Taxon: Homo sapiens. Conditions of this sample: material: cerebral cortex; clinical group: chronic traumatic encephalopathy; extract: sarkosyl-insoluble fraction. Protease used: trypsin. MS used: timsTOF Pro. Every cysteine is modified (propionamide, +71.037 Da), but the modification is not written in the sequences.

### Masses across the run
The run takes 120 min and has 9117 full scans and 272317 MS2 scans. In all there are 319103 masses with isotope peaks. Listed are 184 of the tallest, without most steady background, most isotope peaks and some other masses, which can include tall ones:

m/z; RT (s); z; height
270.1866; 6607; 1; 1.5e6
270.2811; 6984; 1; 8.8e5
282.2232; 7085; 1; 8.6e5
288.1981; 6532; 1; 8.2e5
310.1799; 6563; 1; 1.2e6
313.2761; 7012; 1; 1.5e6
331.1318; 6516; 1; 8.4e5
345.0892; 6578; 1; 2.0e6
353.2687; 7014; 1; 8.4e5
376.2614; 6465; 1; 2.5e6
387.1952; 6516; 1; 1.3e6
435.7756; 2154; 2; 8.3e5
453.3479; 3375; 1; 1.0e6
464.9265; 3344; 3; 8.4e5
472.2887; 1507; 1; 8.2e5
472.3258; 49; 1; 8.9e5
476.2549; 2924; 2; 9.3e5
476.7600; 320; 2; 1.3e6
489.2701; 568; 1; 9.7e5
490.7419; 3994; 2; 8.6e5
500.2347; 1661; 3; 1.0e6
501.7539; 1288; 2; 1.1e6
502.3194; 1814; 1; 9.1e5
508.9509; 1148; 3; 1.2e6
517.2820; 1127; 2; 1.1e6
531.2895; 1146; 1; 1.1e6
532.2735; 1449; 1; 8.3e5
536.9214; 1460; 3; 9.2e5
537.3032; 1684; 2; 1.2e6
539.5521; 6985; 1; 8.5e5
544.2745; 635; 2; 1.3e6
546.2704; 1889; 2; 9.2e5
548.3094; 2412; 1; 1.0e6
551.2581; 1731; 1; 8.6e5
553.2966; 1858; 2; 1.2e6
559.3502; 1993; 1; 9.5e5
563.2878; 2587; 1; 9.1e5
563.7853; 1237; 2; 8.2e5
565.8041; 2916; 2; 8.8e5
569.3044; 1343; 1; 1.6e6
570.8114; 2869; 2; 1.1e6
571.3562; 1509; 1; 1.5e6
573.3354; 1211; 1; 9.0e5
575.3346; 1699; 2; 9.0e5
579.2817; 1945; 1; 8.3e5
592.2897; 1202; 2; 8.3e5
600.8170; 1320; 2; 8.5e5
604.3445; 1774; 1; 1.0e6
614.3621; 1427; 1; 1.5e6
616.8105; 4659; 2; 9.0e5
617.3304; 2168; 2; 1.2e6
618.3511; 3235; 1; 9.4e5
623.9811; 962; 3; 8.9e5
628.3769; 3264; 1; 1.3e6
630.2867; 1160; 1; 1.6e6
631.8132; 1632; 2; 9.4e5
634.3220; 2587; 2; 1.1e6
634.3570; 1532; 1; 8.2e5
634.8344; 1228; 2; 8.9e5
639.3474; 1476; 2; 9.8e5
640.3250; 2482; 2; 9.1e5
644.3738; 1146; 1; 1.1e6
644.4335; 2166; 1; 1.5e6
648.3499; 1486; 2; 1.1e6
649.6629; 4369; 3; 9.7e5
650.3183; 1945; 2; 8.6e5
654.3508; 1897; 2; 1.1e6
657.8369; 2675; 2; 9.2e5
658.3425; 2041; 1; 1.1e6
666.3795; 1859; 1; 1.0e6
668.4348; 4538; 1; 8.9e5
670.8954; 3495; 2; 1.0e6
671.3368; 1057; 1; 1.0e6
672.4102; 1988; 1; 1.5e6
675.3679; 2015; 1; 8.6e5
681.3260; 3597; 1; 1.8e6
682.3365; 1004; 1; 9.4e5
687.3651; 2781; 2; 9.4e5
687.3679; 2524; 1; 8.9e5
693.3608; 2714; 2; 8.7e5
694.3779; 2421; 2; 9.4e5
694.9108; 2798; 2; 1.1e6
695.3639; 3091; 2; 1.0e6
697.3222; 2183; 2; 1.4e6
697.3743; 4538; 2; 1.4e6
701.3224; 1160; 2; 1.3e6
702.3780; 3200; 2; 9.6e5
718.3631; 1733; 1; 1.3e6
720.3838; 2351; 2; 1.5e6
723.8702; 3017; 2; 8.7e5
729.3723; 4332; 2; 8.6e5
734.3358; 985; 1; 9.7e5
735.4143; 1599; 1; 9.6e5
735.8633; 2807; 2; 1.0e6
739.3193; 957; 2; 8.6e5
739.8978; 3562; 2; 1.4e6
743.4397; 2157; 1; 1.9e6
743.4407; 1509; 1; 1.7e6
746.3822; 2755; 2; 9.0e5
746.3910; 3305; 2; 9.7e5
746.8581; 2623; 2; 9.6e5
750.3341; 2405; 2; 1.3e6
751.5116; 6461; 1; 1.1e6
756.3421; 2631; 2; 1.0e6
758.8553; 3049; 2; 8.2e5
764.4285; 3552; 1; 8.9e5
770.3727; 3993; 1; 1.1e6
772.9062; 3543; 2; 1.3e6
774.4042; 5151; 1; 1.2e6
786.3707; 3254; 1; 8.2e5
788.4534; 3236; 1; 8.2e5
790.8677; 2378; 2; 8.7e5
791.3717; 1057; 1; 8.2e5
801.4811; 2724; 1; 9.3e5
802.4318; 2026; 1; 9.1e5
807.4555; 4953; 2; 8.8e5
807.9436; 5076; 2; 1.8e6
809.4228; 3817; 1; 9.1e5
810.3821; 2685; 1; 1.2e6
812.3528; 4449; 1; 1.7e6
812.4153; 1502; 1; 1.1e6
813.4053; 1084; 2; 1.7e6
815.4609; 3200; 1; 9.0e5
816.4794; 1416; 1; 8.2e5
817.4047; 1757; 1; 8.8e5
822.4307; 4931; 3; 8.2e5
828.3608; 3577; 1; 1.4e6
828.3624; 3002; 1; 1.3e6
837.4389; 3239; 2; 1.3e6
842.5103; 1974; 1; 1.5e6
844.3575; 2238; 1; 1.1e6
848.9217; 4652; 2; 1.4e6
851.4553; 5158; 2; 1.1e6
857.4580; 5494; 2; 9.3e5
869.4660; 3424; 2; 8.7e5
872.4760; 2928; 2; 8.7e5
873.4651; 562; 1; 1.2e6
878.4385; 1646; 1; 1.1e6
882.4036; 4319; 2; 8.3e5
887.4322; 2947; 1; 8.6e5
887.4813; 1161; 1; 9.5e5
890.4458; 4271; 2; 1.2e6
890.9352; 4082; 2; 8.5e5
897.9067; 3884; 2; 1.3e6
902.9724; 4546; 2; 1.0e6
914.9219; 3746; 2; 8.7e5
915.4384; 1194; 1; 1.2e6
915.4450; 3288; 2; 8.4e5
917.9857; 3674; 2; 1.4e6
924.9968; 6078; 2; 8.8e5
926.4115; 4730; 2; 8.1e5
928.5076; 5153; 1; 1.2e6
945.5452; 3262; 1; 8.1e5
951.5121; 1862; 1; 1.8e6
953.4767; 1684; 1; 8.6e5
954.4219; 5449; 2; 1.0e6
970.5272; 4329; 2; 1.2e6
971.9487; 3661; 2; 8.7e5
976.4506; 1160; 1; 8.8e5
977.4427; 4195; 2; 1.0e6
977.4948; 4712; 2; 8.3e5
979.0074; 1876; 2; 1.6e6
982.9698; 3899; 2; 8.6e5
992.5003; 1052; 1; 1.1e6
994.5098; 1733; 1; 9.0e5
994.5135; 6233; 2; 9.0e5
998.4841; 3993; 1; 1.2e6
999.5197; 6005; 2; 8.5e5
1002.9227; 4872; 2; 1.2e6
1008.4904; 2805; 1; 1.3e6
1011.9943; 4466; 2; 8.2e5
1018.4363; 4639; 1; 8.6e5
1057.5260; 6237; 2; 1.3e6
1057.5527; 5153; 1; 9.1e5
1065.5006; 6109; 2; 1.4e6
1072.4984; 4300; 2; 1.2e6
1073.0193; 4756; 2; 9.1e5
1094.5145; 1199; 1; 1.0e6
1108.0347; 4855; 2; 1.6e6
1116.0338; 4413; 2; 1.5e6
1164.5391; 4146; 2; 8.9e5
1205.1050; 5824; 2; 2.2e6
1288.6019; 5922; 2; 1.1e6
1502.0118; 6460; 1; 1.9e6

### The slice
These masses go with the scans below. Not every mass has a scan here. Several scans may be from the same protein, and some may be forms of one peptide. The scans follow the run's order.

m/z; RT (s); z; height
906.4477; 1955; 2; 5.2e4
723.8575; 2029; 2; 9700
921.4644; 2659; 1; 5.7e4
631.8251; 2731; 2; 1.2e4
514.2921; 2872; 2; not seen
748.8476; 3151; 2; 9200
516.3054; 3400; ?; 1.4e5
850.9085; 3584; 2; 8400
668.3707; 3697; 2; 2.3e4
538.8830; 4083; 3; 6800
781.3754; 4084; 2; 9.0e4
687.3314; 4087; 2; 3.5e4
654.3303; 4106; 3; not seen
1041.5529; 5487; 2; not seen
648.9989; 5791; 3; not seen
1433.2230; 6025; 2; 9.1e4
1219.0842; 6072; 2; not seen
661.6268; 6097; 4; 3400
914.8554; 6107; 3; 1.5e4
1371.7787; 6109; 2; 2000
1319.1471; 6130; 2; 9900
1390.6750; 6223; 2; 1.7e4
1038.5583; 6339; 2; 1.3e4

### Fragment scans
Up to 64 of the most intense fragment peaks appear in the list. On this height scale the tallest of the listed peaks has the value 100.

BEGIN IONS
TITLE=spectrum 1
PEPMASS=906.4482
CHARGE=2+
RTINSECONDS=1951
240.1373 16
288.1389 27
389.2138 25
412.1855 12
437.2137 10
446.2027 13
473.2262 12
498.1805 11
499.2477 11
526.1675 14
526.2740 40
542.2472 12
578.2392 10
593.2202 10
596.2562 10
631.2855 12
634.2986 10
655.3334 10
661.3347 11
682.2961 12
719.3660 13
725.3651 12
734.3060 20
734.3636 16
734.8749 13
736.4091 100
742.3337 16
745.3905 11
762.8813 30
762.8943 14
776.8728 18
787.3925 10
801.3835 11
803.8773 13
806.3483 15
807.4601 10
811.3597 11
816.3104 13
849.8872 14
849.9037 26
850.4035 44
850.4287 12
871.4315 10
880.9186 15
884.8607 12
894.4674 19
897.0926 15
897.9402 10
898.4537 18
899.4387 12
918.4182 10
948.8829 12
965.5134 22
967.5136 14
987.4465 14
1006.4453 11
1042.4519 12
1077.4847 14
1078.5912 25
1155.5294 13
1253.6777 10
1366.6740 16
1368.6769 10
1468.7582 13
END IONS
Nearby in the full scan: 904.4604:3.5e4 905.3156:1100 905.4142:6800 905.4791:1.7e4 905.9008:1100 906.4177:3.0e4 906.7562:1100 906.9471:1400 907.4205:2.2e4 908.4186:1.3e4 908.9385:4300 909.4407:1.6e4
First choice: ICGTGGCLASAPLHQNK
Match probability: 0.99
From: SPRY domain-containing protein 7 (SPRYD7, Q5W111)
Identified fragments:
| m/z | ion |
|---|---|
| 288.1389 | b2 |
| 389.2138 | y3 |
| 446.2027 | b4 |
| 526.2740 | y4 |
| 542.2472 | b6-H2O |
| 655.3334 | y12++ |
| 725.3651 | y14-H2O++ |
| 734.3060 | b7 |
| 734.3636 | y14++ |
| 736.4091 | y6 |
| 762.8813 | y15++ |
| 807.4601 | y7 |
| 849.9037 | y16++ |
| 850.4035 | y16++ isotope |
| 894.4674 | y8 |
| 897.9402 | p-NH3++ |
| 918.4182 | b9 |
| 965.5134 | y9 |
| 987.4465 | b10-H2O |
| 1078.5912 | y10 |
| 1155.5294 | b12-H2O |
| 1366.6740 | y13 |

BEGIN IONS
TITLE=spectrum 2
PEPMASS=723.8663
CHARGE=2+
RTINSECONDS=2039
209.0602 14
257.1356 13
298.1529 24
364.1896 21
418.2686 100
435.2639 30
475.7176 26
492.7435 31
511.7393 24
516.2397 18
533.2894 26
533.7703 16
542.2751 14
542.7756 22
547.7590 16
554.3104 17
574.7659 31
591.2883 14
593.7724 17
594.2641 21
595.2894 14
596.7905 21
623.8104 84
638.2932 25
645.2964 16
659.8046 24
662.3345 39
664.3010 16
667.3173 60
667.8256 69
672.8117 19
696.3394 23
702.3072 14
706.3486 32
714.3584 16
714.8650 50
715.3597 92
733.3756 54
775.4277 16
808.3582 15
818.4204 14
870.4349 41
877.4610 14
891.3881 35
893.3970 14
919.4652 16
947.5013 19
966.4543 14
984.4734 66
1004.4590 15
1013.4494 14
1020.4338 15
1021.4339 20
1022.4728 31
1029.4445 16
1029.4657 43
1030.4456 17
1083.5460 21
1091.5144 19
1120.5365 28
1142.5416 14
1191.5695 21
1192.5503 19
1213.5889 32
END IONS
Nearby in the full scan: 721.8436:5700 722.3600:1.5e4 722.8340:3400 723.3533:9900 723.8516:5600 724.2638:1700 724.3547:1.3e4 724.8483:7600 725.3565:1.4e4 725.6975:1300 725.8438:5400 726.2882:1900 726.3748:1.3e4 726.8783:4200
First choice: LSYVNHAEDLASK
Match probability: 0.99
From: Cyclin-dependent kinase 14 (CDK14, O94921)
Identified fragments:
| m/z | ion |
|---|---|
| 364.1896 | b3 |
| 418.2686 | y4 |
| 492.7435 | y9++ |
| 533.2894 | y5 |
| 533.7703 | y10-NH3++ |
| 542.2751 | y10++ |
| 623.8104 | y11++ |
| 662.3345 | y6 |
| 667.3173 | y12++ |
| 696.3394 | b6-H2O |
| 714.3584 | b6 |
| 714.8650 | p-H2O++ |
| 715.3597 | p-NH3++ |
| 733.3756 | y7 |
| 870.4349 | y8 |
| 966.4543 | y9-H2O |
| 984.4734 | y9 |
| 1029.4657 | b9 |
| 1083.5460 | y10 |
| 1142.5416 | b10 |
| 1213.5889 | b11 |

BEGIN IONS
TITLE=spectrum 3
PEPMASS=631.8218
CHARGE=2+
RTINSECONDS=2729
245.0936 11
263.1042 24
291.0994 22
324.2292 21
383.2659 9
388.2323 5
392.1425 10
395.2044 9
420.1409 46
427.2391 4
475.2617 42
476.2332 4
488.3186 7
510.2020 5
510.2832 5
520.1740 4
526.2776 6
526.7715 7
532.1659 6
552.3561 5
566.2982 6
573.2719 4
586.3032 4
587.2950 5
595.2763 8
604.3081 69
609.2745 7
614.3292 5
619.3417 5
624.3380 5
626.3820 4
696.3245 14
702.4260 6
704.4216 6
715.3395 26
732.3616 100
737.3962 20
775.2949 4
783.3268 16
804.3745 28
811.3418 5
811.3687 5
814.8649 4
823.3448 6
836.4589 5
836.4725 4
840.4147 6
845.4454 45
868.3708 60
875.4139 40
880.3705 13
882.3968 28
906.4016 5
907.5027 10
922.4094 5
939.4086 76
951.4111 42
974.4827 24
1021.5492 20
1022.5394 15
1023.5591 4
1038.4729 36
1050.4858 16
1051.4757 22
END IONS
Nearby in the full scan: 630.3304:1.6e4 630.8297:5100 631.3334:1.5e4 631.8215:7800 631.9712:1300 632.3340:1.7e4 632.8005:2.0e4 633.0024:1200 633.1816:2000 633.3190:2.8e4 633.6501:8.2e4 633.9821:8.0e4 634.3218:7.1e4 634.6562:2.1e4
First choice: VLVAGDTMDS[+27.9949]VK
Match probability: 0.35
From: AP-2 complex subunit alpha-2 (AP2A2, O94973), if the peptide is right
Identified fragments:
| m/z | ion |
|---|---|
| 383.2659 | b4 |
| 476.2332 | y4 |
| 573.2719 | y11-H2O++ |
| 823.3448 | y7 |
| 880.3705 | y8 |
| 951.4111 | y9 |
| 1050.4858 | y10 |

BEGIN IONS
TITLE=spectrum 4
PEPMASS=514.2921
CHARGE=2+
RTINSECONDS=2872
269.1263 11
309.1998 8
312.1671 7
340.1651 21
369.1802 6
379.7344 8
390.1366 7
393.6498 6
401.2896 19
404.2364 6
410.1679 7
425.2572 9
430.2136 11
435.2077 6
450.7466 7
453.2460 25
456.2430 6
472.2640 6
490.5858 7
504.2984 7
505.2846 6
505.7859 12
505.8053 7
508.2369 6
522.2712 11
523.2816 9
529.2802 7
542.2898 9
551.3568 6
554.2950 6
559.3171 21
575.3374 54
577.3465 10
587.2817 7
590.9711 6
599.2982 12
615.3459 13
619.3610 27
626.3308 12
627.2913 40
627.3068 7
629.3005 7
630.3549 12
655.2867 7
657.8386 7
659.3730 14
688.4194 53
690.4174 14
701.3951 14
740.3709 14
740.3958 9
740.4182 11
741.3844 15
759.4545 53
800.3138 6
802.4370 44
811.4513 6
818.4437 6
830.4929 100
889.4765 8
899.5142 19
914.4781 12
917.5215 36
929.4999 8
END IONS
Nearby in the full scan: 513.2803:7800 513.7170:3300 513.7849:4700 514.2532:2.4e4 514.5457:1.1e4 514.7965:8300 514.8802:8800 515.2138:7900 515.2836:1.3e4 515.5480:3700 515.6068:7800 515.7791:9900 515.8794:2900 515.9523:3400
First choice: QS[-18.0106]AALCLLR
Match probability: 0.85
From: AP-2 complex subunit alpha-2 (AP2A2, O94973) (or a close relative)
Identified fragments:
| m/z | ion |
|---|---|
| 269.1263 | b3 |
| 312.1671 | a4 |
| 340.1651 | b4 |
| 401.2896 | y3 |
| 430.2136 | internal AALC |
| 453.2460 | b5 |
| 505.2846 | p-H2O++ |
| 505.7859 | p-NH3++ |
| 575.3374 | y4 |
| 599.2982 | a6 |
| 627.2913 | b6 |
| 688.4194 | y5 |
| 740.3709 | b7 |
| 759.4545 | y6 |
| 830.4929 | y7 |
| 899.5142 | y8 |

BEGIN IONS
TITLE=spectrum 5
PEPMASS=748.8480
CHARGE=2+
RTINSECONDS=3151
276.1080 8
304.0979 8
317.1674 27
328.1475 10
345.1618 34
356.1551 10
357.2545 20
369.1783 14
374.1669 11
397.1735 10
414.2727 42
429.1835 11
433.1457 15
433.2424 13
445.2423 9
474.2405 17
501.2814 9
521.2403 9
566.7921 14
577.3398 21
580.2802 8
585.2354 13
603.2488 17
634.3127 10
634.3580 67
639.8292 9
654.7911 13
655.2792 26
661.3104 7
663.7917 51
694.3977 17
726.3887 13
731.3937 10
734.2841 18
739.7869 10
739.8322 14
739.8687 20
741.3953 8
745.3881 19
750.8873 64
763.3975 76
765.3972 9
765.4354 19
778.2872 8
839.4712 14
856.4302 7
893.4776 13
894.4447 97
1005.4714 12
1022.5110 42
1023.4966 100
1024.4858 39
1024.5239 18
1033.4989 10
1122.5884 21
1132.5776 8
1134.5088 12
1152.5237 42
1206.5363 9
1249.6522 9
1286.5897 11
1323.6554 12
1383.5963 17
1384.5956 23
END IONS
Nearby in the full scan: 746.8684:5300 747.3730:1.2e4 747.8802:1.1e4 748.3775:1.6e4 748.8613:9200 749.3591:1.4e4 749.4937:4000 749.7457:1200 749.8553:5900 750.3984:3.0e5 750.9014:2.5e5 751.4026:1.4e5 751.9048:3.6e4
First choice: LGCEEMEGYGPLK
Match probability: 0.99
From: 3-phosphoinositide-dependent protein kinase 1 (PDPK1, O15530) (or a close relative)
Identified fragments:
| m/z | ion |
|---|---|
| 304.0979 | internal CE |
| 317.1674 | a3 |
| 345.1618 | b3 |
| 357.2545 | y3 |
| 414.2727 | y4 |
| 577.3398 | y5 |
| 585.2354 | b5-H2O |
| 603.2488 | b5 |
| 634.3580 | y6 |
| 654.7911 | y11-H2O++ |
| 655.2792 | y11-NH3++ |
| 663.7917 | y11++ |
| 734.2841 | b6 |
| 739.8322 | p-H2O++ |
| 745.3881 | y7-H2O |
| 763.3975 | y7 |
| 894.4447 | y8 |
| 1005.4714 | y9-H2O |
| 1023.4966 | y9 |
| 1134.5088 | y10-H2O |
| 1152.5237 | y10 |
| 1383.5963 | y12 |
| 1384.5956 | y12 isotope |

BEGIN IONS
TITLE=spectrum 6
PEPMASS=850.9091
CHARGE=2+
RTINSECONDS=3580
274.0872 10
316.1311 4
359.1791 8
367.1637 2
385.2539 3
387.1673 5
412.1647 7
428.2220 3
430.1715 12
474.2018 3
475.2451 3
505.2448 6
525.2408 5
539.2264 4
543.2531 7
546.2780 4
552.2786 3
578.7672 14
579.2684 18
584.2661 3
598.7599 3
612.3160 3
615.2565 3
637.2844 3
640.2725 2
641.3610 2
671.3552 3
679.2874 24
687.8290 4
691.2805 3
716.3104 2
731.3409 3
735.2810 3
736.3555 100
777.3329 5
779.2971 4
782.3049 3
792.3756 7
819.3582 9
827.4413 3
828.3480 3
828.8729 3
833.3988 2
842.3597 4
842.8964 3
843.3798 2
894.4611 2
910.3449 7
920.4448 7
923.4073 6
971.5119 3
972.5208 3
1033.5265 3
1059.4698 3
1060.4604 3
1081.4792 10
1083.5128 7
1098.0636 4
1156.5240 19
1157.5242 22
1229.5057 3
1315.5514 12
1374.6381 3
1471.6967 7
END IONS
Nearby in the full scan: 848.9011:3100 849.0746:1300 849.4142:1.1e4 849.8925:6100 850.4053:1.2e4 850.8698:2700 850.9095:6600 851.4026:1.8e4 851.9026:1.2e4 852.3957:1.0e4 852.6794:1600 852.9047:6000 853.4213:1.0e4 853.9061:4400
First choice: TQPPEDISCIAWNR
Match probability: 0.99
From: Protein transport protein Sec31A (SEC31A, O94979)
Identified fragments:
| m/z | ion |
|---|---|
| 475.2451 | y3 |
| 546.2780 | y4 |
| 687.8290 | y11++ |
| 736.3555 | y12++ |
| 833.3988 | y6 |
| 920.4448 | y7 |
| 1033.5265 | y8 |
| 1374.6381 | y11 |
| 1471.6967 | y12 |

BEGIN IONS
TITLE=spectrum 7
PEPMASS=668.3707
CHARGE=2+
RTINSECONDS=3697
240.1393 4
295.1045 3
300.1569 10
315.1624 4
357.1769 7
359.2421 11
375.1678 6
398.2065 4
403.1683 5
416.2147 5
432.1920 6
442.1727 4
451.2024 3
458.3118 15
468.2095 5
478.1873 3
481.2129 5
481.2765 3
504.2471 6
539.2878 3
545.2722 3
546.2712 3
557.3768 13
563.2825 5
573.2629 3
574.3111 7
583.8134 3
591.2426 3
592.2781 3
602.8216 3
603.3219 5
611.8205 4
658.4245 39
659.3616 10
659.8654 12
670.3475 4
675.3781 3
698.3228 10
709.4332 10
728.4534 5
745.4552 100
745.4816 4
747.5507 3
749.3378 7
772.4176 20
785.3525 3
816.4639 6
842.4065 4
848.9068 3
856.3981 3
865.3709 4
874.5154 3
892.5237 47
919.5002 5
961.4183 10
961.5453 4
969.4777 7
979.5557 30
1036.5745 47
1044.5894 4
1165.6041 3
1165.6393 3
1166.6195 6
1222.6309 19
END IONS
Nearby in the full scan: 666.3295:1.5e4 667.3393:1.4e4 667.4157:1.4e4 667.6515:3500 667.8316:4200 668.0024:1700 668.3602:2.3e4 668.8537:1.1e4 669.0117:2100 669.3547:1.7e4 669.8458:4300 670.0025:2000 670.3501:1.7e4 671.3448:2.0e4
First choice: LGEGSFSTVVLAR
Match probability: 0.99
From: 3-phosphoinositide-dependent protein kinase 1 (PDPK1, O15530) (or a close relative)
Identified fragments:
| m/z | ion |
|---|---|
| 300.1569 | b3 |
| 357.1769 | b4 |
| 359.2421 | y3 |
| 458.3118 | y4 |
| 481.2765 | y9-H2O++ |
| 557.3768 | y5 |
| 573.2629 | b6-H2O |
| 574.3111 | y11-H2O++ |
| 602.8216 | y12-H2O++ |
| 611.8205 | y12++ |
| 658.4245 | y6 |
| 659.3616 | p-H2O++ |
| 659.8654 | p-H2O++ isotope |
| 745.4552 | y7 |
| 874.5154 | y8-H2O |
| 892.5237 | y8 |
| 961.5453 | y9-H2O |
| 979.5557 | y9 |
| 1036.5745 | y10 |
| 1165.6041 | y11 |
| 1222.6309 | y12 |

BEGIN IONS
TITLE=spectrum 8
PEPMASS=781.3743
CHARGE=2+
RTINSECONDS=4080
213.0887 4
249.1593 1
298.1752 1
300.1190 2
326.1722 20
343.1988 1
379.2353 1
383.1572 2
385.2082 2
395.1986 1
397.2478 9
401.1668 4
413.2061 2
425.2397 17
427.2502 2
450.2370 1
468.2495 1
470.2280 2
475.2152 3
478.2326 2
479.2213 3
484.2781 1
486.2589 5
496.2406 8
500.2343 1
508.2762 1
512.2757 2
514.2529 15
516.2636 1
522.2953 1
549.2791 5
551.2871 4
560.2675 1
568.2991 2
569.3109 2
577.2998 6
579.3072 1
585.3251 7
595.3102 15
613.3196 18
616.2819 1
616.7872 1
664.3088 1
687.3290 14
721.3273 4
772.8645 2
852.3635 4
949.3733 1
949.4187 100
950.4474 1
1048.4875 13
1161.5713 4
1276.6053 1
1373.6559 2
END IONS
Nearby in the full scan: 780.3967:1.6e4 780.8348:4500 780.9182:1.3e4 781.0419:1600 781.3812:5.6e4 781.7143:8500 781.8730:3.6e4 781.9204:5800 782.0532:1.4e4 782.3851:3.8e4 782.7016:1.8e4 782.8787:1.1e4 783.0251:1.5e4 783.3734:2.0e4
First choice: TSPDLVPMGDWTSR
Match probability: 0.99
From: AP-2 complex subunit alpha-2 (AP2A2, O94973)
Identified fragments:
| m/z | ion |
|---|---|
| 213.0887 | internal PD |
| 300.1190 | internal SPD |
| 326.1722 | internal PDL |
| 383.1572 | b4-H2O |
| 401.1668 | b4 |
| 413.2061 | internal SPDL |
| 425.2397 | internal PDLV |
| 475.2152 | y8++ |
| 486.2589 | a5 |
| 496.2406 | b5-H2O |
| 514.2529 | b5 |
| 522.2953 | internal PDLVP |
| 549.2791 | y4 |
| 585.3251 | a6 |
| 595.3102 | b6-H2O |
| 613.3196 | b6 |
| 664.3088 | y5 |
| 687.3290 | y12++ |
| 721.3273 | y6 |
| 772.8645 | p-NH3++ |
| 852.3635 | y7 |
| 949.4187 | y8 |
| 1048.4875 | y9 |
| 1161.5713 | y10 |
| 1276.6053 | y11 |
| 1373.6559 | y12 |

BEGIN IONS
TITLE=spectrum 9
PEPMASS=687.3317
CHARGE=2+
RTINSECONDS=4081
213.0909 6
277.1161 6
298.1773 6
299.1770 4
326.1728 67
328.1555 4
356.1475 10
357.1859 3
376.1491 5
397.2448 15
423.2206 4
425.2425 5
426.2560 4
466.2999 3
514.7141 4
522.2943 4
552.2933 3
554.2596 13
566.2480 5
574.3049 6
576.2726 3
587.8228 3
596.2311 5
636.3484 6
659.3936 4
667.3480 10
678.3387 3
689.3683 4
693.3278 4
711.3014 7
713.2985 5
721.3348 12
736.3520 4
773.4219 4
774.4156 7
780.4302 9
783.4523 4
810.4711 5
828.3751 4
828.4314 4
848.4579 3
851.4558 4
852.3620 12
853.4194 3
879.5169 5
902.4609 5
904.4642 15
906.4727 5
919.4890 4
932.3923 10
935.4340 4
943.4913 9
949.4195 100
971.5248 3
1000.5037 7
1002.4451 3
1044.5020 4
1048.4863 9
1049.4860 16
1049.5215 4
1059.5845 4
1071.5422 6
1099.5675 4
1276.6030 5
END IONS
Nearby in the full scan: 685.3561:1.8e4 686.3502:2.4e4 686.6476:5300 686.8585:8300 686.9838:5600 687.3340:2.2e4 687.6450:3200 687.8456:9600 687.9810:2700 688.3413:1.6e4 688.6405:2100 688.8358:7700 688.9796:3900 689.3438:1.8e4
Against scan 8, the neutral mass is about 188.09 Da lighter. Shared peaks include that scan's y6, y7, y8, y9 and y11. Moved by the same mass: scan 8's b5 to 326.1728 (b3 here), b6 to 425.2425 (b4 here).
First choice: PDLVPMGDWTSR
Match probability: 0.99
From: AP-2 complex subunit alpha-2 (AP2A2, O94973)
Identified fragments:
| m/z | ion |
|---|---|
| 213.0909 | b2 |
| 298.1773 | a3 |
| 326.1728 | b3 |
| 397.2448 | a4 |
| 425.2425 | b4 |
| 522.2943 | b5 |
| 721.3348 | y6 |
| 852.3620 | y7 |
| 932.3923 | y8-NH3 |
| 949.4195 | y8 |
| 1048.4863 | y9 |
| 1276.6030 | y11 |

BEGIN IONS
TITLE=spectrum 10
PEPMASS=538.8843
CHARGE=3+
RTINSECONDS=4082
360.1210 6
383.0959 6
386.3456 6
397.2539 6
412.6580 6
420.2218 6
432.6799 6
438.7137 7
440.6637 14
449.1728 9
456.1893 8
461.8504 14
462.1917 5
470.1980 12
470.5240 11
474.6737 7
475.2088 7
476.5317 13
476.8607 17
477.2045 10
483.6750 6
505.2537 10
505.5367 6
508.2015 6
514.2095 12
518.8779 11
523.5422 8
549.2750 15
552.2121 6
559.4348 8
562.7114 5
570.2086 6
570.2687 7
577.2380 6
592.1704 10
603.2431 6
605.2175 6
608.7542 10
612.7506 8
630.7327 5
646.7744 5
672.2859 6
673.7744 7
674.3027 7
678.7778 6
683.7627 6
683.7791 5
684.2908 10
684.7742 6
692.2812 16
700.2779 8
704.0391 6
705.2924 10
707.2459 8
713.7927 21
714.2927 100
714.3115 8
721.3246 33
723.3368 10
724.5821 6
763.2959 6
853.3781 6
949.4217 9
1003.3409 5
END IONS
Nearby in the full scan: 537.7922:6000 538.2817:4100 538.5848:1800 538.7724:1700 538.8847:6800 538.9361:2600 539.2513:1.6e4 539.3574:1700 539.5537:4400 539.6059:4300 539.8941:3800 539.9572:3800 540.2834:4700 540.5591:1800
First choice: TSPDLVPMGDWTSR with an iron(III) ion in place of three protons (+52.911 Da); the site is not settled
Match probability: 0.40
From: AP-2 complex subunit alpha-2 (AP2A2, O94973), if the peptide is right
Identified fragments:
| m/z | ion |
|---|---|
| 475.2088 | y8++ |
| 549.2750 | y4 |
| 713.7927 | y12++ |
| 721.3246 | y6 |
| 763.2959 | b7 |
| 949.4217 | y8 |

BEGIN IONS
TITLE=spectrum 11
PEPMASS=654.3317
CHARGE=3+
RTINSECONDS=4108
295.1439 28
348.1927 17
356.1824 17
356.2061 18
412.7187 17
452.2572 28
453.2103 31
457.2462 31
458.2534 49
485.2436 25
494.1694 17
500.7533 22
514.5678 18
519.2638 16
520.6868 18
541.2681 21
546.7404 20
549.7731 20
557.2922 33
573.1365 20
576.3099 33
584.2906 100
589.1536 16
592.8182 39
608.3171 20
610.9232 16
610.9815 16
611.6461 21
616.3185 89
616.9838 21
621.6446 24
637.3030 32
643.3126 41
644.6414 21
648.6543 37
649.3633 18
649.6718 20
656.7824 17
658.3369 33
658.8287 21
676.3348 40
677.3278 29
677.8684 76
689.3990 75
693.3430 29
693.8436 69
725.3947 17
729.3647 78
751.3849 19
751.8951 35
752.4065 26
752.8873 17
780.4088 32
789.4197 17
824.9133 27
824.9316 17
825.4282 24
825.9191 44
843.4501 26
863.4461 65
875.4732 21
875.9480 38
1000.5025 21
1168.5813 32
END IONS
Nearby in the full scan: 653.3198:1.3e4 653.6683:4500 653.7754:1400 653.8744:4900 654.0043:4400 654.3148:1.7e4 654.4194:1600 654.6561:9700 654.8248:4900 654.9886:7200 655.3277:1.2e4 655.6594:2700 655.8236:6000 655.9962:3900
First choice: NPTFM[+15.9949]GLALHCIASVGSR
Match probability: 0.99
From: AP-2 complex subunit alpha-2 (AP2A2, O94973)
Identified fragments:
| m/z | ion |
|---|---|
| 295.1439 | b3-H2O |
| 500.7533 | y9++ |
| 541.2681 | b10-NH3++ |
| 549.7731 | b10++ |
| 557.2922 | y10++ |
| 576.3099 | y6 |
| 584.2906 | y11-NH3++ |
| 592.8182 | y11++ |
| 616.3185 | y17+++ |
| 648.6543 | p-NH3+++ |
| 649.3633 | y12++ |
| 677.8684 | y13++ |
| 689.3990 | y7 |
| 693.3430 | b12++ |
| 751.3849 | y14++ |
| 824.9133 | y15++ |
| 863.4461 | y8 |
| 1000.5025 | y9 |

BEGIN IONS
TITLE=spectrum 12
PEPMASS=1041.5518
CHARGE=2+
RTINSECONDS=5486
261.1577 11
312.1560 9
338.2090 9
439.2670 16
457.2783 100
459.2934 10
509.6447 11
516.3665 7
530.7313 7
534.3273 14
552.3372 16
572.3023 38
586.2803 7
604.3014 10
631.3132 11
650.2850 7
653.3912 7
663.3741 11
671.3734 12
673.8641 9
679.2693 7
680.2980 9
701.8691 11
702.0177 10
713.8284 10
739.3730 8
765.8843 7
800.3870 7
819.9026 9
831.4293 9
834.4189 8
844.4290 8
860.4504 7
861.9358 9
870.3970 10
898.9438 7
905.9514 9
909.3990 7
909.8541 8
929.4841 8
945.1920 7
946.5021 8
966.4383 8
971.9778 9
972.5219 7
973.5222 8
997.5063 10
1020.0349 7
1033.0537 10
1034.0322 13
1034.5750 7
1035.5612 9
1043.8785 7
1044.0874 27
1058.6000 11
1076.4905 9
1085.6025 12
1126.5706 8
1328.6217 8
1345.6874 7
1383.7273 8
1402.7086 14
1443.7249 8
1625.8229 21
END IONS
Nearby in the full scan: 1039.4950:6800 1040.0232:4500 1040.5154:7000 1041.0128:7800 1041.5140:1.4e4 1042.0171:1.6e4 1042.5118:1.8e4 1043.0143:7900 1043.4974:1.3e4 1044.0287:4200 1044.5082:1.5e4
First choice: [-17.0265]-QLLLTEGPHLYYVDPVNK
Match probability: 0.99
From: 3-phosphoinositide-dependent protein kinase 1 (PDPK1, O15530)
Identified fragments:
| m/z | ion |
|---|---|
| 261.1577 | y2 |
| 312.1560 | internal VDP |
| 338.2090 | b3 |
| 439.2670 | y4-H2O |
| 457.2783 | y4 |
| 534.3273 | b5-H2O |
| 552.3372 | b5 |
| 572.3023 | y5 |
| 663.3741 | b6-H2O |
| 671.3734 | y6 |
| 765.8843 | y13++ |
| 861.9358 | b15++ |
| 929.4841 | y16++ |
| 972.5219 | b9 |
| 973.5222 | b9 isotope |
| 997.5063 | y8 |
| 1033.0537 | p-NH3++ |
| 1085.6025 | b10 |
| 1383.7273 | y12-H2O |
| 1625.8229 | b14 |

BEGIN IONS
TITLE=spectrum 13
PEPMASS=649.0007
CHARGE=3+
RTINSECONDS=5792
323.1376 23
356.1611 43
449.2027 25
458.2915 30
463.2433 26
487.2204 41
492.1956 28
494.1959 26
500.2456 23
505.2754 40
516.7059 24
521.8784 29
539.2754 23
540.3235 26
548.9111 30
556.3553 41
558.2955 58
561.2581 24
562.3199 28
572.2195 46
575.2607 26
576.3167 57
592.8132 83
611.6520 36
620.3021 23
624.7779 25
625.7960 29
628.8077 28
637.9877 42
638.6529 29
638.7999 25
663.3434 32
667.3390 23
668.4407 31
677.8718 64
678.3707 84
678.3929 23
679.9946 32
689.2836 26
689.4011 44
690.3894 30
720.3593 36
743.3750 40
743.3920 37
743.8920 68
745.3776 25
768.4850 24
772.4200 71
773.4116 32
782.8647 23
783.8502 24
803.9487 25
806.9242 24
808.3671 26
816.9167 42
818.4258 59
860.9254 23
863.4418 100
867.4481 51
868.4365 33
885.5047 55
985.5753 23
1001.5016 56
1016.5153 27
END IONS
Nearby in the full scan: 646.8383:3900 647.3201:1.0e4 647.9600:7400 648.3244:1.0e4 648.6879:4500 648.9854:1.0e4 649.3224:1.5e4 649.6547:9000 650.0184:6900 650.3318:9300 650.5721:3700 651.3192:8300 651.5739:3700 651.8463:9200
Compared with scan 11, the neutral mass is about 15.99 Da lighter. Recurring here: scan 11's y6, y7, y8, y11++ and y13++. Shifted by that mass, divided by the ion's charge: scan 11's y14++ to 743.3920, y15++ to 816.9167.
First choice: NPTFMGLALHCIASVGSR
Match probability: 0.99
From: AP-2 complex subunit alpha-2 (AP2A2, O94973)
Identified fragments:
| m/z | ion |
|---|---|
| 505.2754 | y5 |
| 558.2955 | y6-H2O |
| 576.3167 | y6 |
| 592.8132 | y11++ |
| 620.3021 | b11-NH3++ |
| 628.8077 | b11++ |
| 677.8718 | y13++ |
| 678.3707 | y13++ isotope |
| 689.4011 | y7 |
| 743.3920 | y14++ |
| 816.9167 | y15++ |
| 863.4418 | y8 |
| 867.4481 | y16++ |

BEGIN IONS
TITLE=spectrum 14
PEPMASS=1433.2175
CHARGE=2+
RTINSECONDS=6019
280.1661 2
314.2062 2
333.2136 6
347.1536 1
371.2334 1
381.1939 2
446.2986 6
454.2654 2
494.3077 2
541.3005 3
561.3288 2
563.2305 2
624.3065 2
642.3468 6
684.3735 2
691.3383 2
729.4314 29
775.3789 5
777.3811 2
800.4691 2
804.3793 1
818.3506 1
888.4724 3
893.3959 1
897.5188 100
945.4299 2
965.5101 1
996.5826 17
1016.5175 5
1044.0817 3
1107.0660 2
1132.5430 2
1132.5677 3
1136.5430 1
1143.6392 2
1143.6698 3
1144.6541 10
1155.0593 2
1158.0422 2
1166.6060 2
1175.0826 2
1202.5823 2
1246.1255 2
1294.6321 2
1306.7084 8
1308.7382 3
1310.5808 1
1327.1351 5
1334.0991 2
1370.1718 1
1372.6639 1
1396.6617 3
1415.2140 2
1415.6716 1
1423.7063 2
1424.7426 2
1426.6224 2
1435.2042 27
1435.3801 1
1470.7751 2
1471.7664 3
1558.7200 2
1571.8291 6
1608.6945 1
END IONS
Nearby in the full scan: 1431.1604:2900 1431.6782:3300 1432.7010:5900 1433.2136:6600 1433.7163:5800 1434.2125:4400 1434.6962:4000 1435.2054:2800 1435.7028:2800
First choice: IVTSASTDLQ[+0.9840]DYTYYFVPAPWLSVK
Match probability: 0.35
Other contenders: IVTSASTDLQDYTYYFVPAPWLSVK picked at isotope +1 0.10
From: AP-2 complex subunit alpha-2 (AP2A2, O94973), if the peptide is right
Identified fragments (top candidate):
| m/z | ion |
|---|---|
| 314.2062 | b3 |
| 333.2136 | y3 |
| 446.2986 | y4 |
| 454.2654 | b5-H2O |
| 541.3005 | b6-H2O |
| 642.3468 | b7-H2O |
| 729.4314 | y6 |
| 775.3789 | b8 |
| 800.4691 | y7 |
| 888.4724 | b9 |
| 897.5188 | y8 |
| 996.5826 | y9 |
| 1132.5430 | b11 |
| 1143.6698 | y10 |
| 1306.7084 | y11 |
| 1327.1351 | y23++ |
| 1396.6617 | b13 |

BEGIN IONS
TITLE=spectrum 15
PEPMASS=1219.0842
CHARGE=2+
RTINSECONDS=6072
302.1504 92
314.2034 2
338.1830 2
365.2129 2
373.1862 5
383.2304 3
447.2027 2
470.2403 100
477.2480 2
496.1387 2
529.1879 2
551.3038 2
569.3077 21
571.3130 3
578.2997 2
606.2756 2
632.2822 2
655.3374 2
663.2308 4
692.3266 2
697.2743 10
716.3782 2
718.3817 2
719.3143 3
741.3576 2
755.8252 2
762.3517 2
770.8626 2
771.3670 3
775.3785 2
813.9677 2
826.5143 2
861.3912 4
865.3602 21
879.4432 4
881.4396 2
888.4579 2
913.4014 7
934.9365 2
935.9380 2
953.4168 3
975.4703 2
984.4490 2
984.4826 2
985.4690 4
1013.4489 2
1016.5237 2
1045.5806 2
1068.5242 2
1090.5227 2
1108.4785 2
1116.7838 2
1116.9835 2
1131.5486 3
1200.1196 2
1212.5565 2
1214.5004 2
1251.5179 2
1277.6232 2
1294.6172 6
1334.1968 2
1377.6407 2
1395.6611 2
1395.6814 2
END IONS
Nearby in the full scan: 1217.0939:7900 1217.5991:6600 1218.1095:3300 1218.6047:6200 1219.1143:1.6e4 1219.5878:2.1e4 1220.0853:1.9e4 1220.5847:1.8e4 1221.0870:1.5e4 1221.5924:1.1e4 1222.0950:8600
First choice: IVTSASTDLQDYTYYFVPAPW
Match probability: 0.99
From: AP-2 complex subunit alpha-2 (AP2A2, O94973)
Identified fragments:
| m/z | ion |
|---|---|
| 302.1504 | y2 |
| 314.2034 | b3 |
| 373.1862 | y3 |
| 383.2304 | b4-H2O |
| 470.2403 | y4 |
| 569.3077 | y5 |
| 716.3782 | y6 |
| 775.3785 | b8 |
| 879.4432 | y7 |
| 888.4579 | b9 |
| 1016.5237 | b10 |
| 1131.5486 | b11 |
| 1294.6172 | b12 |
| 1377.6407 | b13-H2O |
| 1395.6611 | b13 |

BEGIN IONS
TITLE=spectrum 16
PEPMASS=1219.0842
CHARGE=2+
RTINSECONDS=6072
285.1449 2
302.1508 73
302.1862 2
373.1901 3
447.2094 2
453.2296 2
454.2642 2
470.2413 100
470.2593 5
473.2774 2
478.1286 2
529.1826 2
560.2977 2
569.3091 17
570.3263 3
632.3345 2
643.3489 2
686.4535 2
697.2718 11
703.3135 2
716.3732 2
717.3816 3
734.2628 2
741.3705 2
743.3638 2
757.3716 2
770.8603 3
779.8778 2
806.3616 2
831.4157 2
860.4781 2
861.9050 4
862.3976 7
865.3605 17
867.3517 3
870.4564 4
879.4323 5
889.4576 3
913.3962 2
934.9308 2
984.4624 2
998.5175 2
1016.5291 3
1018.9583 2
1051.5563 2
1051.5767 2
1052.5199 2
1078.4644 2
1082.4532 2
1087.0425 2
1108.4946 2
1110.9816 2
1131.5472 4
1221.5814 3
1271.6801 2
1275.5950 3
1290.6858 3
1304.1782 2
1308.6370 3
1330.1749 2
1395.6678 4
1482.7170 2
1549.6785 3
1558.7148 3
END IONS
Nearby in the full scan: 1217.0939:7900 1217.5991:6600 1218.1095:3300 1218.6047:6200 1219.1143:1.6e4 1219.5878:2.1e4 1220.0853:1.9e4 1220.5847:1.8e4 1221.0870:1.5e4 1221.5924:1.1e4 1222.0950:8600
The same precursor as scan 15 and at about the same time. Shared peaks include that scan's b11, b13, y2, y3, y4, y5, y6 and y7.
First choice: IVTSASTDLQDYTYYFVPAPW
Match probability: 0.99
From: AP-2 complex subunit alpha-2 (AP2A2, O94973)
Identified fragments:
| m/z | ion |
|---|---|
| 302.1508 | y2 |
| 373.1901 | y3 |
| 454.2642 | b5-H2O |
| 470.2413 | y4 |
| 569.3091 | y5 |
| 716.3732 | y6 |
| 757.3716 | b8-H2O |
| 870.4564 | b9-H2O |
| 879.4323 | y7 |
| 998.5175 | b10-H2O |
| 1016.5291 | b10 |
| 1131.5472 | b11 |
| 1395.6678 | b13 |
| 1549.6785 | y12 |
| 1558.7148 | b14 |

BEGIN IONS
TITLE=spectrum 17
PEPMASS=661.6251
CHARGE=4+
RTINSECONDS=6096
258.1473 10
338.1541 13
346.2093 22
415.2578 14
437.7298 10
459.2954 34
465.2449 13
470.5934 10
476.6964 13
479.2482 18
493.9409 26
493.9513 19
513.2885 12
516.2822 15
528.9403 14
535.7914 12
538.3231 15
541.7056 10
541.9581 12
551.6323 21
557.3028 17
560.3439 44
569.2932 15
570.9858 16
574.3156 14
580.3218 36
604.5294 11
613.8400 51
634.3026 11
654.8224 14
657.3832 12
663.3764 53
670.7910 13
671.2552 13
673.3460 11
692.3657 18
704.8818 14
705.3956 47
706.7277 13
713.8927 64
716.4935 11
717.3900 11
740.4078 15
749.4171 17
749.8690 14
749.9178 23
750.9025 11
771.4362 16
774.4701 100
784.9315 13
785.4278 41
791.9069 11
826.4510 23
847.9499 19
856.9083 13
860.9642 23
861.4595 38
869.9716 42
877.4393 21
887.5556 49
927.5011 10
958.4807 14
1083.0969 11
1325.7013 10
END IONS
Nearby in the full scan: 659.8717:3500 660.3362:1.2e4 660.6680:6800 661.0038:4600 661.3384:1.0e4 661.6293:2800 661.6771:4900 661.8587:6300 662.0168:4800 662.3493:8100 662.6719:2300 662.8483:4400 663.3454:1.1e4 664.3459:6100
First choice: VHLLNDQHLGVVTAATSLITTLAQK
Match probability: 0.99
From: AP-2 complex subunit alpha-2 (AP2A2, O94973)
Identified fragments:
| m/z | ion |
|---|---|
| 258.1473 | y2-NH3 |
| 346.2093 | y3 |
| 415.2578 | internal TSLI |
| 459.2954 | y4 |
| 479.2482 | b8++ |
| 535.7914 | b9++ |
| 538.3231 | y10++ |
| 557.3028 | b16+++ |
| 560.3439 | y5 |
| 613.8400 | b11++ |
| 663.3764 | b12++ |
| 692.3657 | b6 |
| 704.8818 | b13-H2O++ |
| 713.8927 | b13++ |
| 740.4078 | b14-H2O++ |
| 749.4171 | b14++ |
| 749.9178 | b14++ isotope |
| 774.4701 | y7 |
| 784.9315 | b15++ |
| 826.4510 | b16-H2O++ |
| 869.9716 | b17-H2O++ |
| 887.5556 | y8 |

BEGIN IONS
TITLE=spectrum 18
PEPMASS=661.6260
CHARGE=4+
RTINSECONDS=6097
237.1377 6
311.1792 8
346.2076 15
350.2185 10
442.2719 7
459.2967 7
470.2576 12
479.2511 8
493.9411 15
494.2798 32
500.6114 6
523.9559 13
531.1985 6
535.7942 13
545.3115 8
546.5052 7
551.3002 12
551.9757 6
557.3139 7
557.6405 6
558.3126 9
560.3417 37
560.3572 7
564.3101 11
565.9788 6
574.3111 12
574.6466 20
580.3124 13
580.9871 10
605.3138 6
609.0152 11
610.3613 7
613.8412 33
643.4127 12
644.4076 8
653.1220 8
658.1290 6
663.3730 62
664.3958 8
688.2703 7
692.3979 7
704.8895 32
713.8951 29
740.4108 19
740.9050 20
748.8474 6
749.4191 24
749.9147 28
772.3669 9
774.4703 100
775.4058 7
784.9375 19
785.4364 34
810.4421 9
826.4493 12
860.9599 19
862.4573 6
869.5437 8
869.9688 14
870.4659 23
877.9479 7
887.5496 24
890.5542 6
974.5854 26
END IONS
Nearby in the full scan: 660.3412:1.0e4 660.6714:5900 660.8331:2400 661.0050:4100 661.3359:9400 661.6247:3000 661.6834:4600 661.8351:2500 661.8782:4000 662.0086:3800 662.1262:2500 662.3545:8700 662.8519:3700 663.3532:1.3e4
The same precursor as scan 17 and at about the same time. Shared peaks include scan 17's b14++, b15++, b16+++, y3, y4, y5, y7 and y8.
First choice: VHLLNDQHLGVVTAATSLITTLAQK
Match probability: 0.99
From: AP-2 complex subunit alpha-2 (AP2A2, O94973)
Identified fragments:
| m/z | ion |
|---|---|
| 237.1377 | b2 |
| 346.2076 | y3 |
| 350.2185 | b3 |
| 442.2719 | y4-NH3 |
| 459.2967 | y4 |
| 479.2511 | b8++ |
| 535.7942 | b9++ |
| 557.3139 | b16+++ |
| 560.3417 | y5 |
| 564.3101 | b10++ |
| 605.3138 | b11-NH3++ |
| 613.8412 | b11++ |
| 663.3730 | b12++ |
| 704.8895 | b13-H2O++ |
| 713.8951 | b13++ |
| 740.4108 | b14-H2O++ |
| 740.9050 | b14-NH3++ |
| 749.4191 | b14++ |
| 749.9147 | b14++ isotope |
| 774.4703 | y7 |
| 784.9375 | b15++ |
| 785.4364 | b15++ isotope |
| 826.4493 | b16-H2O++ |
| 869.5437 | y8-H2O |
| 869.9688 | b17-H2O++ |
| 870.4659 | b17-NH3++ |
| 887.5496 | y8 |
| 974.5854 | y9 |

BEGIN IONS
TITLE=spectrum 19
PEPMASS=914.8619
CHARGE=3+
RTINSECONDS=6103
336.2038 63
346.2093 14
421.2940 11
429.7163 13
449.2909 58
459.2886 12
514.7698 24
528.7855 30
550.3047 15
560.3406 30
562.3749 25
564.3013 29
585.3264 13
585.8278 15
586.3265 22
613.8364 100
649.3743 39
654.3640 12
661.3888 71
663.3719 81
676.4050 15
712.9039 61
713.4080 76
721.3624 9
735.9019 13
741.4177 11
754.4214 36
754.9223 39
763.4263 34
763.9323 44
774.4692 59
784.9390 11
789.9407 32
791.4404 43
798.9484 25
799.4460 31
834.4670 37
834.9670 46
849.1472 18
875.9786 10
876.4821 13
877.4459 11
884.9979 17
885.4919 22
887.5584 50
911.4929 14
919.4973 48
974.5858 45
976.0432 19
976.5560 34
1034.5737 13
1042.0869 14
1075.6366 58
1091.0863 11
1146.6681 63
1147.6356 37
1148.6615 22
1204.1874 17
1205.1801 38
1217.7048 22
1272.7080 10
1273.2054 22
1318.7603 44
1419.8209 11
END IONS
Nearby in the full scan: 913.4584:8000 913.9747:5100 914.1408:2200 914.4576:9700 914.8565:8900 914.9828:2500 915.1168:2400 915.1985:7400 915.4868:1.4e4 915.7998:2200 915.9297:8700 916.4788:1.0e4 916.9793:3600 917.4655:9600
Relative to scan 18, the neutral mass is about 99.09 Da heavier. Recurring here: scan 18's y3, y4, y5, y7, y8 and y9. Shifted by that mass, divided by the ion's charge: that scan's b8++ to 528.7855 (b9++ here), b9++ to 585.3264 (b10++ here), b11++ to 663.3719 (b12++ here), b12++ to 712.9039 (b13++ here), b13++ to 763.4263 (b14++ here).
First choice: VVHLLNDQHLGVVTAATSLITTLAQK
Match probability: 0.99
From: AP-2 complex subunit alpha-2 (AP2A2, O94973)
Identified fragments:
| m/z | ion |
|---|---|
| 336.2038 | b3 |
| 346.2093 | y3 |
| 421.2940 | a4 |
| 449.2909 | b4 |
| 459.2886 | y4 |
| 528.7855 | b9++ |
| 560.3406 | y5 |
| 562.3749 | b5 |
| 585.3264 | b10++ |
| 585.8278 | b10++ isotope |
| 613.8364 | b11++ |
| 654.3640 | b12-H2O++ |
| 661.3888 | y6 |
| 663.3719 | b12++ |
| 676.4050 | b6 |
| 712.9039 | b13++ |
| 713.4080 | b13++ isotope |
| 754.4214 | b14-H2O++ |
| 754.9223 | b14-NH3++ |
| 763.4263 | b14++ |
| 763.9323 | b14++ isotope |
| 774.4692 | y7 |
| 789.9407 | b15-H2O++ |
| 791.4404 | b7 |
| 798.9484 | b15++ |
| 799.4460 | b15++ isotope |
| 834.4670 | b16++ |
| 834.9670 | b16++ isotope |
| 875.9786 | b17-H2O++ |
| 876.4821 | b17-NH3++ |
| 884.9979 | b17++ |
| 885.4919 | b17++ isotope |
| 887.5584 | y8 |
| 919.4973 | b8 |
| 974.5858 | y9 |
| 976.0432 | b19-H2O++ |
| 976.5560 | y19++ |
| 1075.6366 | y10 |
| 1091.0863 | y21++ |
| 1146.6681 | y11 |
| 1147.6356 | y22++ |
| 1204.1874 | y23++ |
| 1217.7048 | y12 |
| 1272.7080 | y24++ |
| 1273.2054 | y24++ isotope |
| 1318.7603 | y13 |

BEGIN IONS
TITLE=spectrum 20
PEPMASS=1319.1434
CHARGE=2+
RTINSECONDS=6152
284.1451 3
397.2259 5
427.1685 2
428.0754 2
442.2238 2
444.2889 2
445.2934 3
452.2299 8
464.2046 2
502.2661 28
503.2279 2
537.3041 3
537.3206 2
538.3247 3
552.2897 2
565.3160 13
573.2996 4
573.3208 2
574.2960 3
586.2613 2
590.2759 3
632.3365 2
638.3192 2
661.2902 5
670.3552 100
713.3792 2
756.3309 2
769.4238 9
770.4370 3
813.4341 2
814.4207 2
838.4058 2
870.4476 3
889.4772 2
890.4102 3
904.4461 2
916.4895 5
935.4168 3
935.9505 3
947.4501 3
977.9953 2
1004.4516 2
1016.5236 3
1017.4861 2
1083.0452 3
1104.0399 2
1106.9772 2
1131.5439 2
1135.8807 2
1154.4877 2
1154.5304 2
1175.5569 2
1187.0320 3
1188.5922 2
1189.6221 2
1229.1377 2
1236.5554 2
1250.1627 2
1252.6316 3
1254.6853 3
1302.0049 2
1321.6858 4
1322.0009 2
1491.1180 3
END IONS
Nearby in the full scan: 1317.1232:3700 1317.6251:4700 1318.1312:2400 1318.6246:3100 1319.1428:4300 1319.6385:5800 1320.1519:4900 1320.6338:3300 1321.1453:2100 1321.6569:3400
Relative to scan 15, the neutral mass is about 200.12 Da heavier. Shared peaks include that scan's b10 and b11. Shifted by that mass: scan 15's y2 to 502.2661 (y4 here), y3 to 573.2996 (y5 here), y4 to 670.3552 (y6 here), y5 to 769.4238 (y7 here), y6 to 916.4895 (y8 here).
First choice: IVTSASTDLQDYTYYFVPAPWLS
Match probability: 0.90
From: AP-2 complex subunit alpha-2 (AP2A2, O94973)
Identified fragments:
| m/z | ion |
|---|---|
| 397.2259 | internal PWL |
| 452.2299 | internal PAPW |
| 502.2661 | y4 |
| 565.3160 | internal PAPWL |
| 573.2996 | y5 |
| 670.3552 | y6 |
| 769.4238 | y7 |
| 870.4476 | b9-H2O |
| 916.4895 | y8 |
| 1016.5236 | b10 |
| 1131.5439 | b11 |

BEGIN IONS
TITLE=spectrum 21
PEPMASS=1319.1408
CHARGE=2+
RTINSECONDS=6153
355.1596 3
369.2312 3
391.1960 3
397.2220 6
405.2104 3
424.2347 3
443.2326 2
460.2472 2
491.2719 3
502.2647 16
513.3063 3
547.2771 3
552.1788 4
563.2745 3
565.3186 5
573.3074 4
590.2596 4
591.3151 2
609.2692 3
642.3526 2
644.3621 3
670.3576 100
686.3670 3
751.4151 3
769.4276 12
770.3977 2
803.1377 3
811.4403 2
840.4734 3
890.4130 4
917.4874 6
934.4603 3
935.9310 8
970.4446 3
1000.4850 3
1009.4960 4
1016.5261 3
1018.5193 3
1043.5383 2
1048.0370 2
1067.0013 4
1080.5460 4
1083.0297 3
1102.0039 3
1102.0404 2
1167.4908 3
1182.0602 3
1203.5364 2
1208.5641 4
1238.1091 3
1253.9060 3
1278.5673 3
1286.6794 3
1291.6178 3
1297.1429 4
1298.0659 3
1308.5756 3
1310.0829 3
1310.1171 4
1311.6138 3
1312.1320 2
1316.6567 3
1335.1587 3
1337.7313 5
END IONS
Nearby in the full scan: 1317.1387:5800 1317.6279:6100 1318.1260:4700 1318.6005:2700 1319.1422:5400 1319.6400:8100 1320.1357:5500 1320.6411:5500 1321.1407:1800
The same precursor as scan 20 and at about the same time. The peaks in common include that scan's b10, y4, y5, y6 and y7.
First choice: IVTSASTDLQDYTYYFVPAPWLS
Match probability: 0.90
From: AP-2 complex subunit alpha-2 (AP2A2, O94973)
Identified fragments:
| m/z | ion |
|---|---|
| 397.2220 | internal PWL |
| 405.2104 | y3 |
| 502.2647 | y4 |
| 573.3074 | y5 |
| 642.3526 | b7-H2O |
| 670.3576 | y6 |
| 751.4151 | y7-H2O |
| 769.4276 | y7 |
| 1016.5261 | b10 |
| 1310.1171 | p-H2O++ |

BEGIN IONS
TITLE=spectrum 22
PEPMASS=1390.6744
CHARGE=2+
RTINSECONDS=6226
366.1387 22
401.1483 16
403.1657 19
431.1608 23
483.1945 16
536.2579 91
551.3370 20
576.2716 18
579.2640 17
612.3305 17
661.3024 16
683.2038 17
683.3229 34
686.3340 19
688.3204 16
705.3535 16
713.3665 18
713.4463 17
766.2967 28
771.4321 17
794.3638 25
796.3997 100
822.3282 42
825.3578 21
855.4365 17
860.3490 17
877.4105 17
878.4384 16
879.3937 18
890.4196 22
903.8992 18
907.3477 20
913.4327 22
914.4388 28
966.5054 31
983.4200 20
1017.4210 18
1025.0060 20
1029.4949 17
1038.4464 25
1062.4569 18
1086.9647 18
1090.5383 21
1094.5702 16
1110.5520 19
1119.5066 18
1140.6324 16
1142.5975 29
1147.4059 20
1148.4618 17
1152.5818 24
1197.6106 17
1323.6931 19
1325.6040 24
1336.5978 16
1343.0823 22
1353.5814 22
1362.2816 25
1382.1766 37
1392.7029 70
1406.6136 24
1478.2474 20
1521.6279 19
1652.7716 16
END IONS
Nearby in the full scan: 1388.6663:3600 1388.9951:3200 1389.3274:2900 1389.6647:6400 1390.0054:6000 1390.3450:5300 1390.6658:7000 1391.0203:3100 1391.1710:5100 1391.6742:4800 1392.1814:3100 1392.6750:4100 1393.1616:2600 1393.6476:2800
First choice: FDTLCDLYDTLTITQAVIFCNTK
Match probability: 0.90
From: Eukaryotic initiation factor 4A-III (EIF4A3, P38919)
Identified fragments:
| m/z | ion |
|---|---|
| 403.1657 | internal LCD |
| 536.2579 | y4 |
| 683.3229 | y5 |
| 766.2967 | b6 |
| 796.3997 | y6 |
| 878.4384 | y7-NH3 |
| 879.3937 | b7 |
| 966.5054 | y8 |
| 1094.5702 | y9 |
| 1152.5818 | y19++ |
| 1353.5814 | b11-H2O |
| 1382.1766 | p-NH3++ |
| 1392.7029 | y12-NH3 |

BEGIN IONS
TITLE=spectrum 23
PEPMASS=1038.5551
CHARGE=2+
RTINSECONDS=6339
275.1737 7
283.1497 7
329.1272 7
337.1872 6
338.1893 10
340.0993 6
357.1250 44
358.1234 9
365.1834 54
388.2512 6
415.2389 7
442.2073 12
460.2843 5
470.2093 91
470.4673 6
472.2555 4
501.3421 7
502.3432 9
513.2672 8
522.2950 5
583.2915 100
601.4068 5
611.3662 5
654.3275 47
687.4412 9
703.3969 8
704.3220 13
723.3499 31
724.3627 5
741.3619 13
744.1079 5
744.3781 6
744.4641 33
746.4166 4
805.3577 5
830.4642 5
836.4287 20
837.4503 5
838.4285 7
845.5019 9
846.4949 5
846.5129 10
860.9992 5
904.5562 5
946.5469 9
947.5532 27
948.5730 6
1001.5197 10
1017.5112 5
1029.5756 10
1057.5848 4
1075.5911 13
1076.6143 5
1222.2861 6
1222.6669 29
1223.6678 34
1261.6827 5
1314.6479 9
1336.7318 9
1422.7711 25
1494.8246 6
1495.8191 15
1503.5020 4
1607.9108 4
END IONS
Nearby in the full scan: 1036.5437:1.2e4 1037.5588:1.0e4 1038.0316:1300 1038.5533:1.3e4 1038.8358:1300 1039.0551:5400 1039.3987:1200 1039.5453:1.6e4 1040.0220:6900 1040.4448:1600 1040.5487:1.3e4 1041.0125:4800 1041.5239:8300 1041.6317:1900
First choice: [-17.0265]-QACILASIFETTGSVLLGAK
Match probability: 0.99
From: Sodium-dependent phosphate transporter 2 (SLC20A2, Q08357)
Identified fragments:
| m/z | ion |
|---|---|
| 275.1737 | y3 |
| 329.1272 | a3 |
| 340.0993 | b3-NH3 |
| 357.1250 | b3 |
| 388.2512 | y4 |
| 470.2093 | b4 |
| 501.3421 | y5 |
| 583.2915 | b5 |
| 654.3275 | b6 |
| 687.4412 | y7 |
| 723.3499 | b7-H2O |
| 741.3619 | b7 |
| 744.4641 | y8 |
| 836.4287 | b8-H2O |
| 845.5019 | y9 |
| 846.5129 | y9 isotope |
| 946.5469 | y10 |
| 1001.5197 | b9 |
| 1057.5848 | y11-H2O |
| 1075.5911 | y11 |
| 1222.6669 | y12 |
| 1223.6678 | y12 isotope |
| 1314.6479 | b12-H2O |
| 1422.7711 | y14 |

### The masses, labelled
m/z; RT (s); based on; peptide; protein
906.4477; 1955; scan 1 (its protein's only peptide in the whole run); ICGTGGCLASAPLHQNK; SPRYD7 (rests on one peptide)
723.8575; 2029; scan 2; LSYVNHAEDLASK; CDK14
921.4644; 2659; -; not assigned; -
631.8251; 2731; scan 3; VLVAGDTMDS[+27.9949]VK (only a guess); AP2A2, if the peptide is right
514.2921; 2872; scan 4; QS[-18.0106]AALCLLR; AP2A2 (or a close relative)
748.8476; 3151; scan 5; LGCEEMEGYGPLK; PDPK1 (or a close relative)
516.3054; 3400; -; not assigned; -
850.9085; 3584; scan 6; TQPPEDISCIAWNR; SEC31A
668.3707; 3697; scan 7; LGEGSFSTVVLAR; PDPK1 (or a close relative)
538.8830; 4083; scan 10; TSPDLVPMGDWTSR + an iron(III) ion in place of three protons (+52.911 Da) (site open) (only a guess); AP2A2, if the peptide is right
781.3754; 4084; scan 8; TSPDLVPMGDWTSR; AP2A2
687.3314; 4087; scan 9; PDLVPMGDWTSR; AP2A2
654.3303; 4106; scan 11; NPTFM[+15.9949]GLALHCIASVGSR; AP2A2
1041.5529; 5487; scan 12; [-17.0265]-QLLLTEGPHLYYVDPVNK; PDPK1
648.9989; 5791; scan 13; NPTFMGLALHCIASVGSR; AP2A2
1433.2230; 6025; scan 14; IVTSASTDLQ[+0.9840]DYTYYFVPAPWLSVK (only a guess); AP2A2, if the peptide is right
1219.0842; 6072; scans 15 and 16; IVTSASTDLQDYTYYFVPAPW; AP2A2
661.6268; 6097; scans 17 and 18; VHLLNDQHLGVVTAATSLITTLAQK; AP2A2
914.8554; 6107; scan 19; VVHLLNDQHLGVVTAATSLITTLAQK; AP2A2
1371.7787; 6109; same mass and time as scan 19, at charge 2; VVHLLNDQHLGVVTAATSLITTLAQK; AP2A2
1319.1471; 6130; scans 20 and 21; IVTSASTDLQDYTYYFVPAPWLS; AP2A2
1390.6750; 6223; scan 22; FDTLCDLYDTLTITQAVIFCNTK; EIF4A3
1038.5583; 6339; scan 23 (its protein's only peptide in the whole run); [-17.0265]-QACILASIFETTGSVLLGAK; SLC20A2 (rests on one peptide)

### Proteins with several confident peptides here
- Scans 4, 8, 9, 11, 13, 15, 16, 17, 18, 19, 20 and 21: 8 peptides of AP-2 complex subunit alpha-2 (AP2A2, O94973). These scans cover residues 124-141, 166-174, 178-217 and 236-258 of its 939 residues. 1 of the peptides could also come from a close relative. Scans 3, 10 and 14 may belong here too.
- Scans 5, 7 and 12: 3 peptides of 3-phosphoinositide-dependent protein kinase 1 (PDPK1, O15530). These scans cover residues 88-100, 325-337 and 475-492 of its 556 residues. 2 of the peptides could also come from a close relative.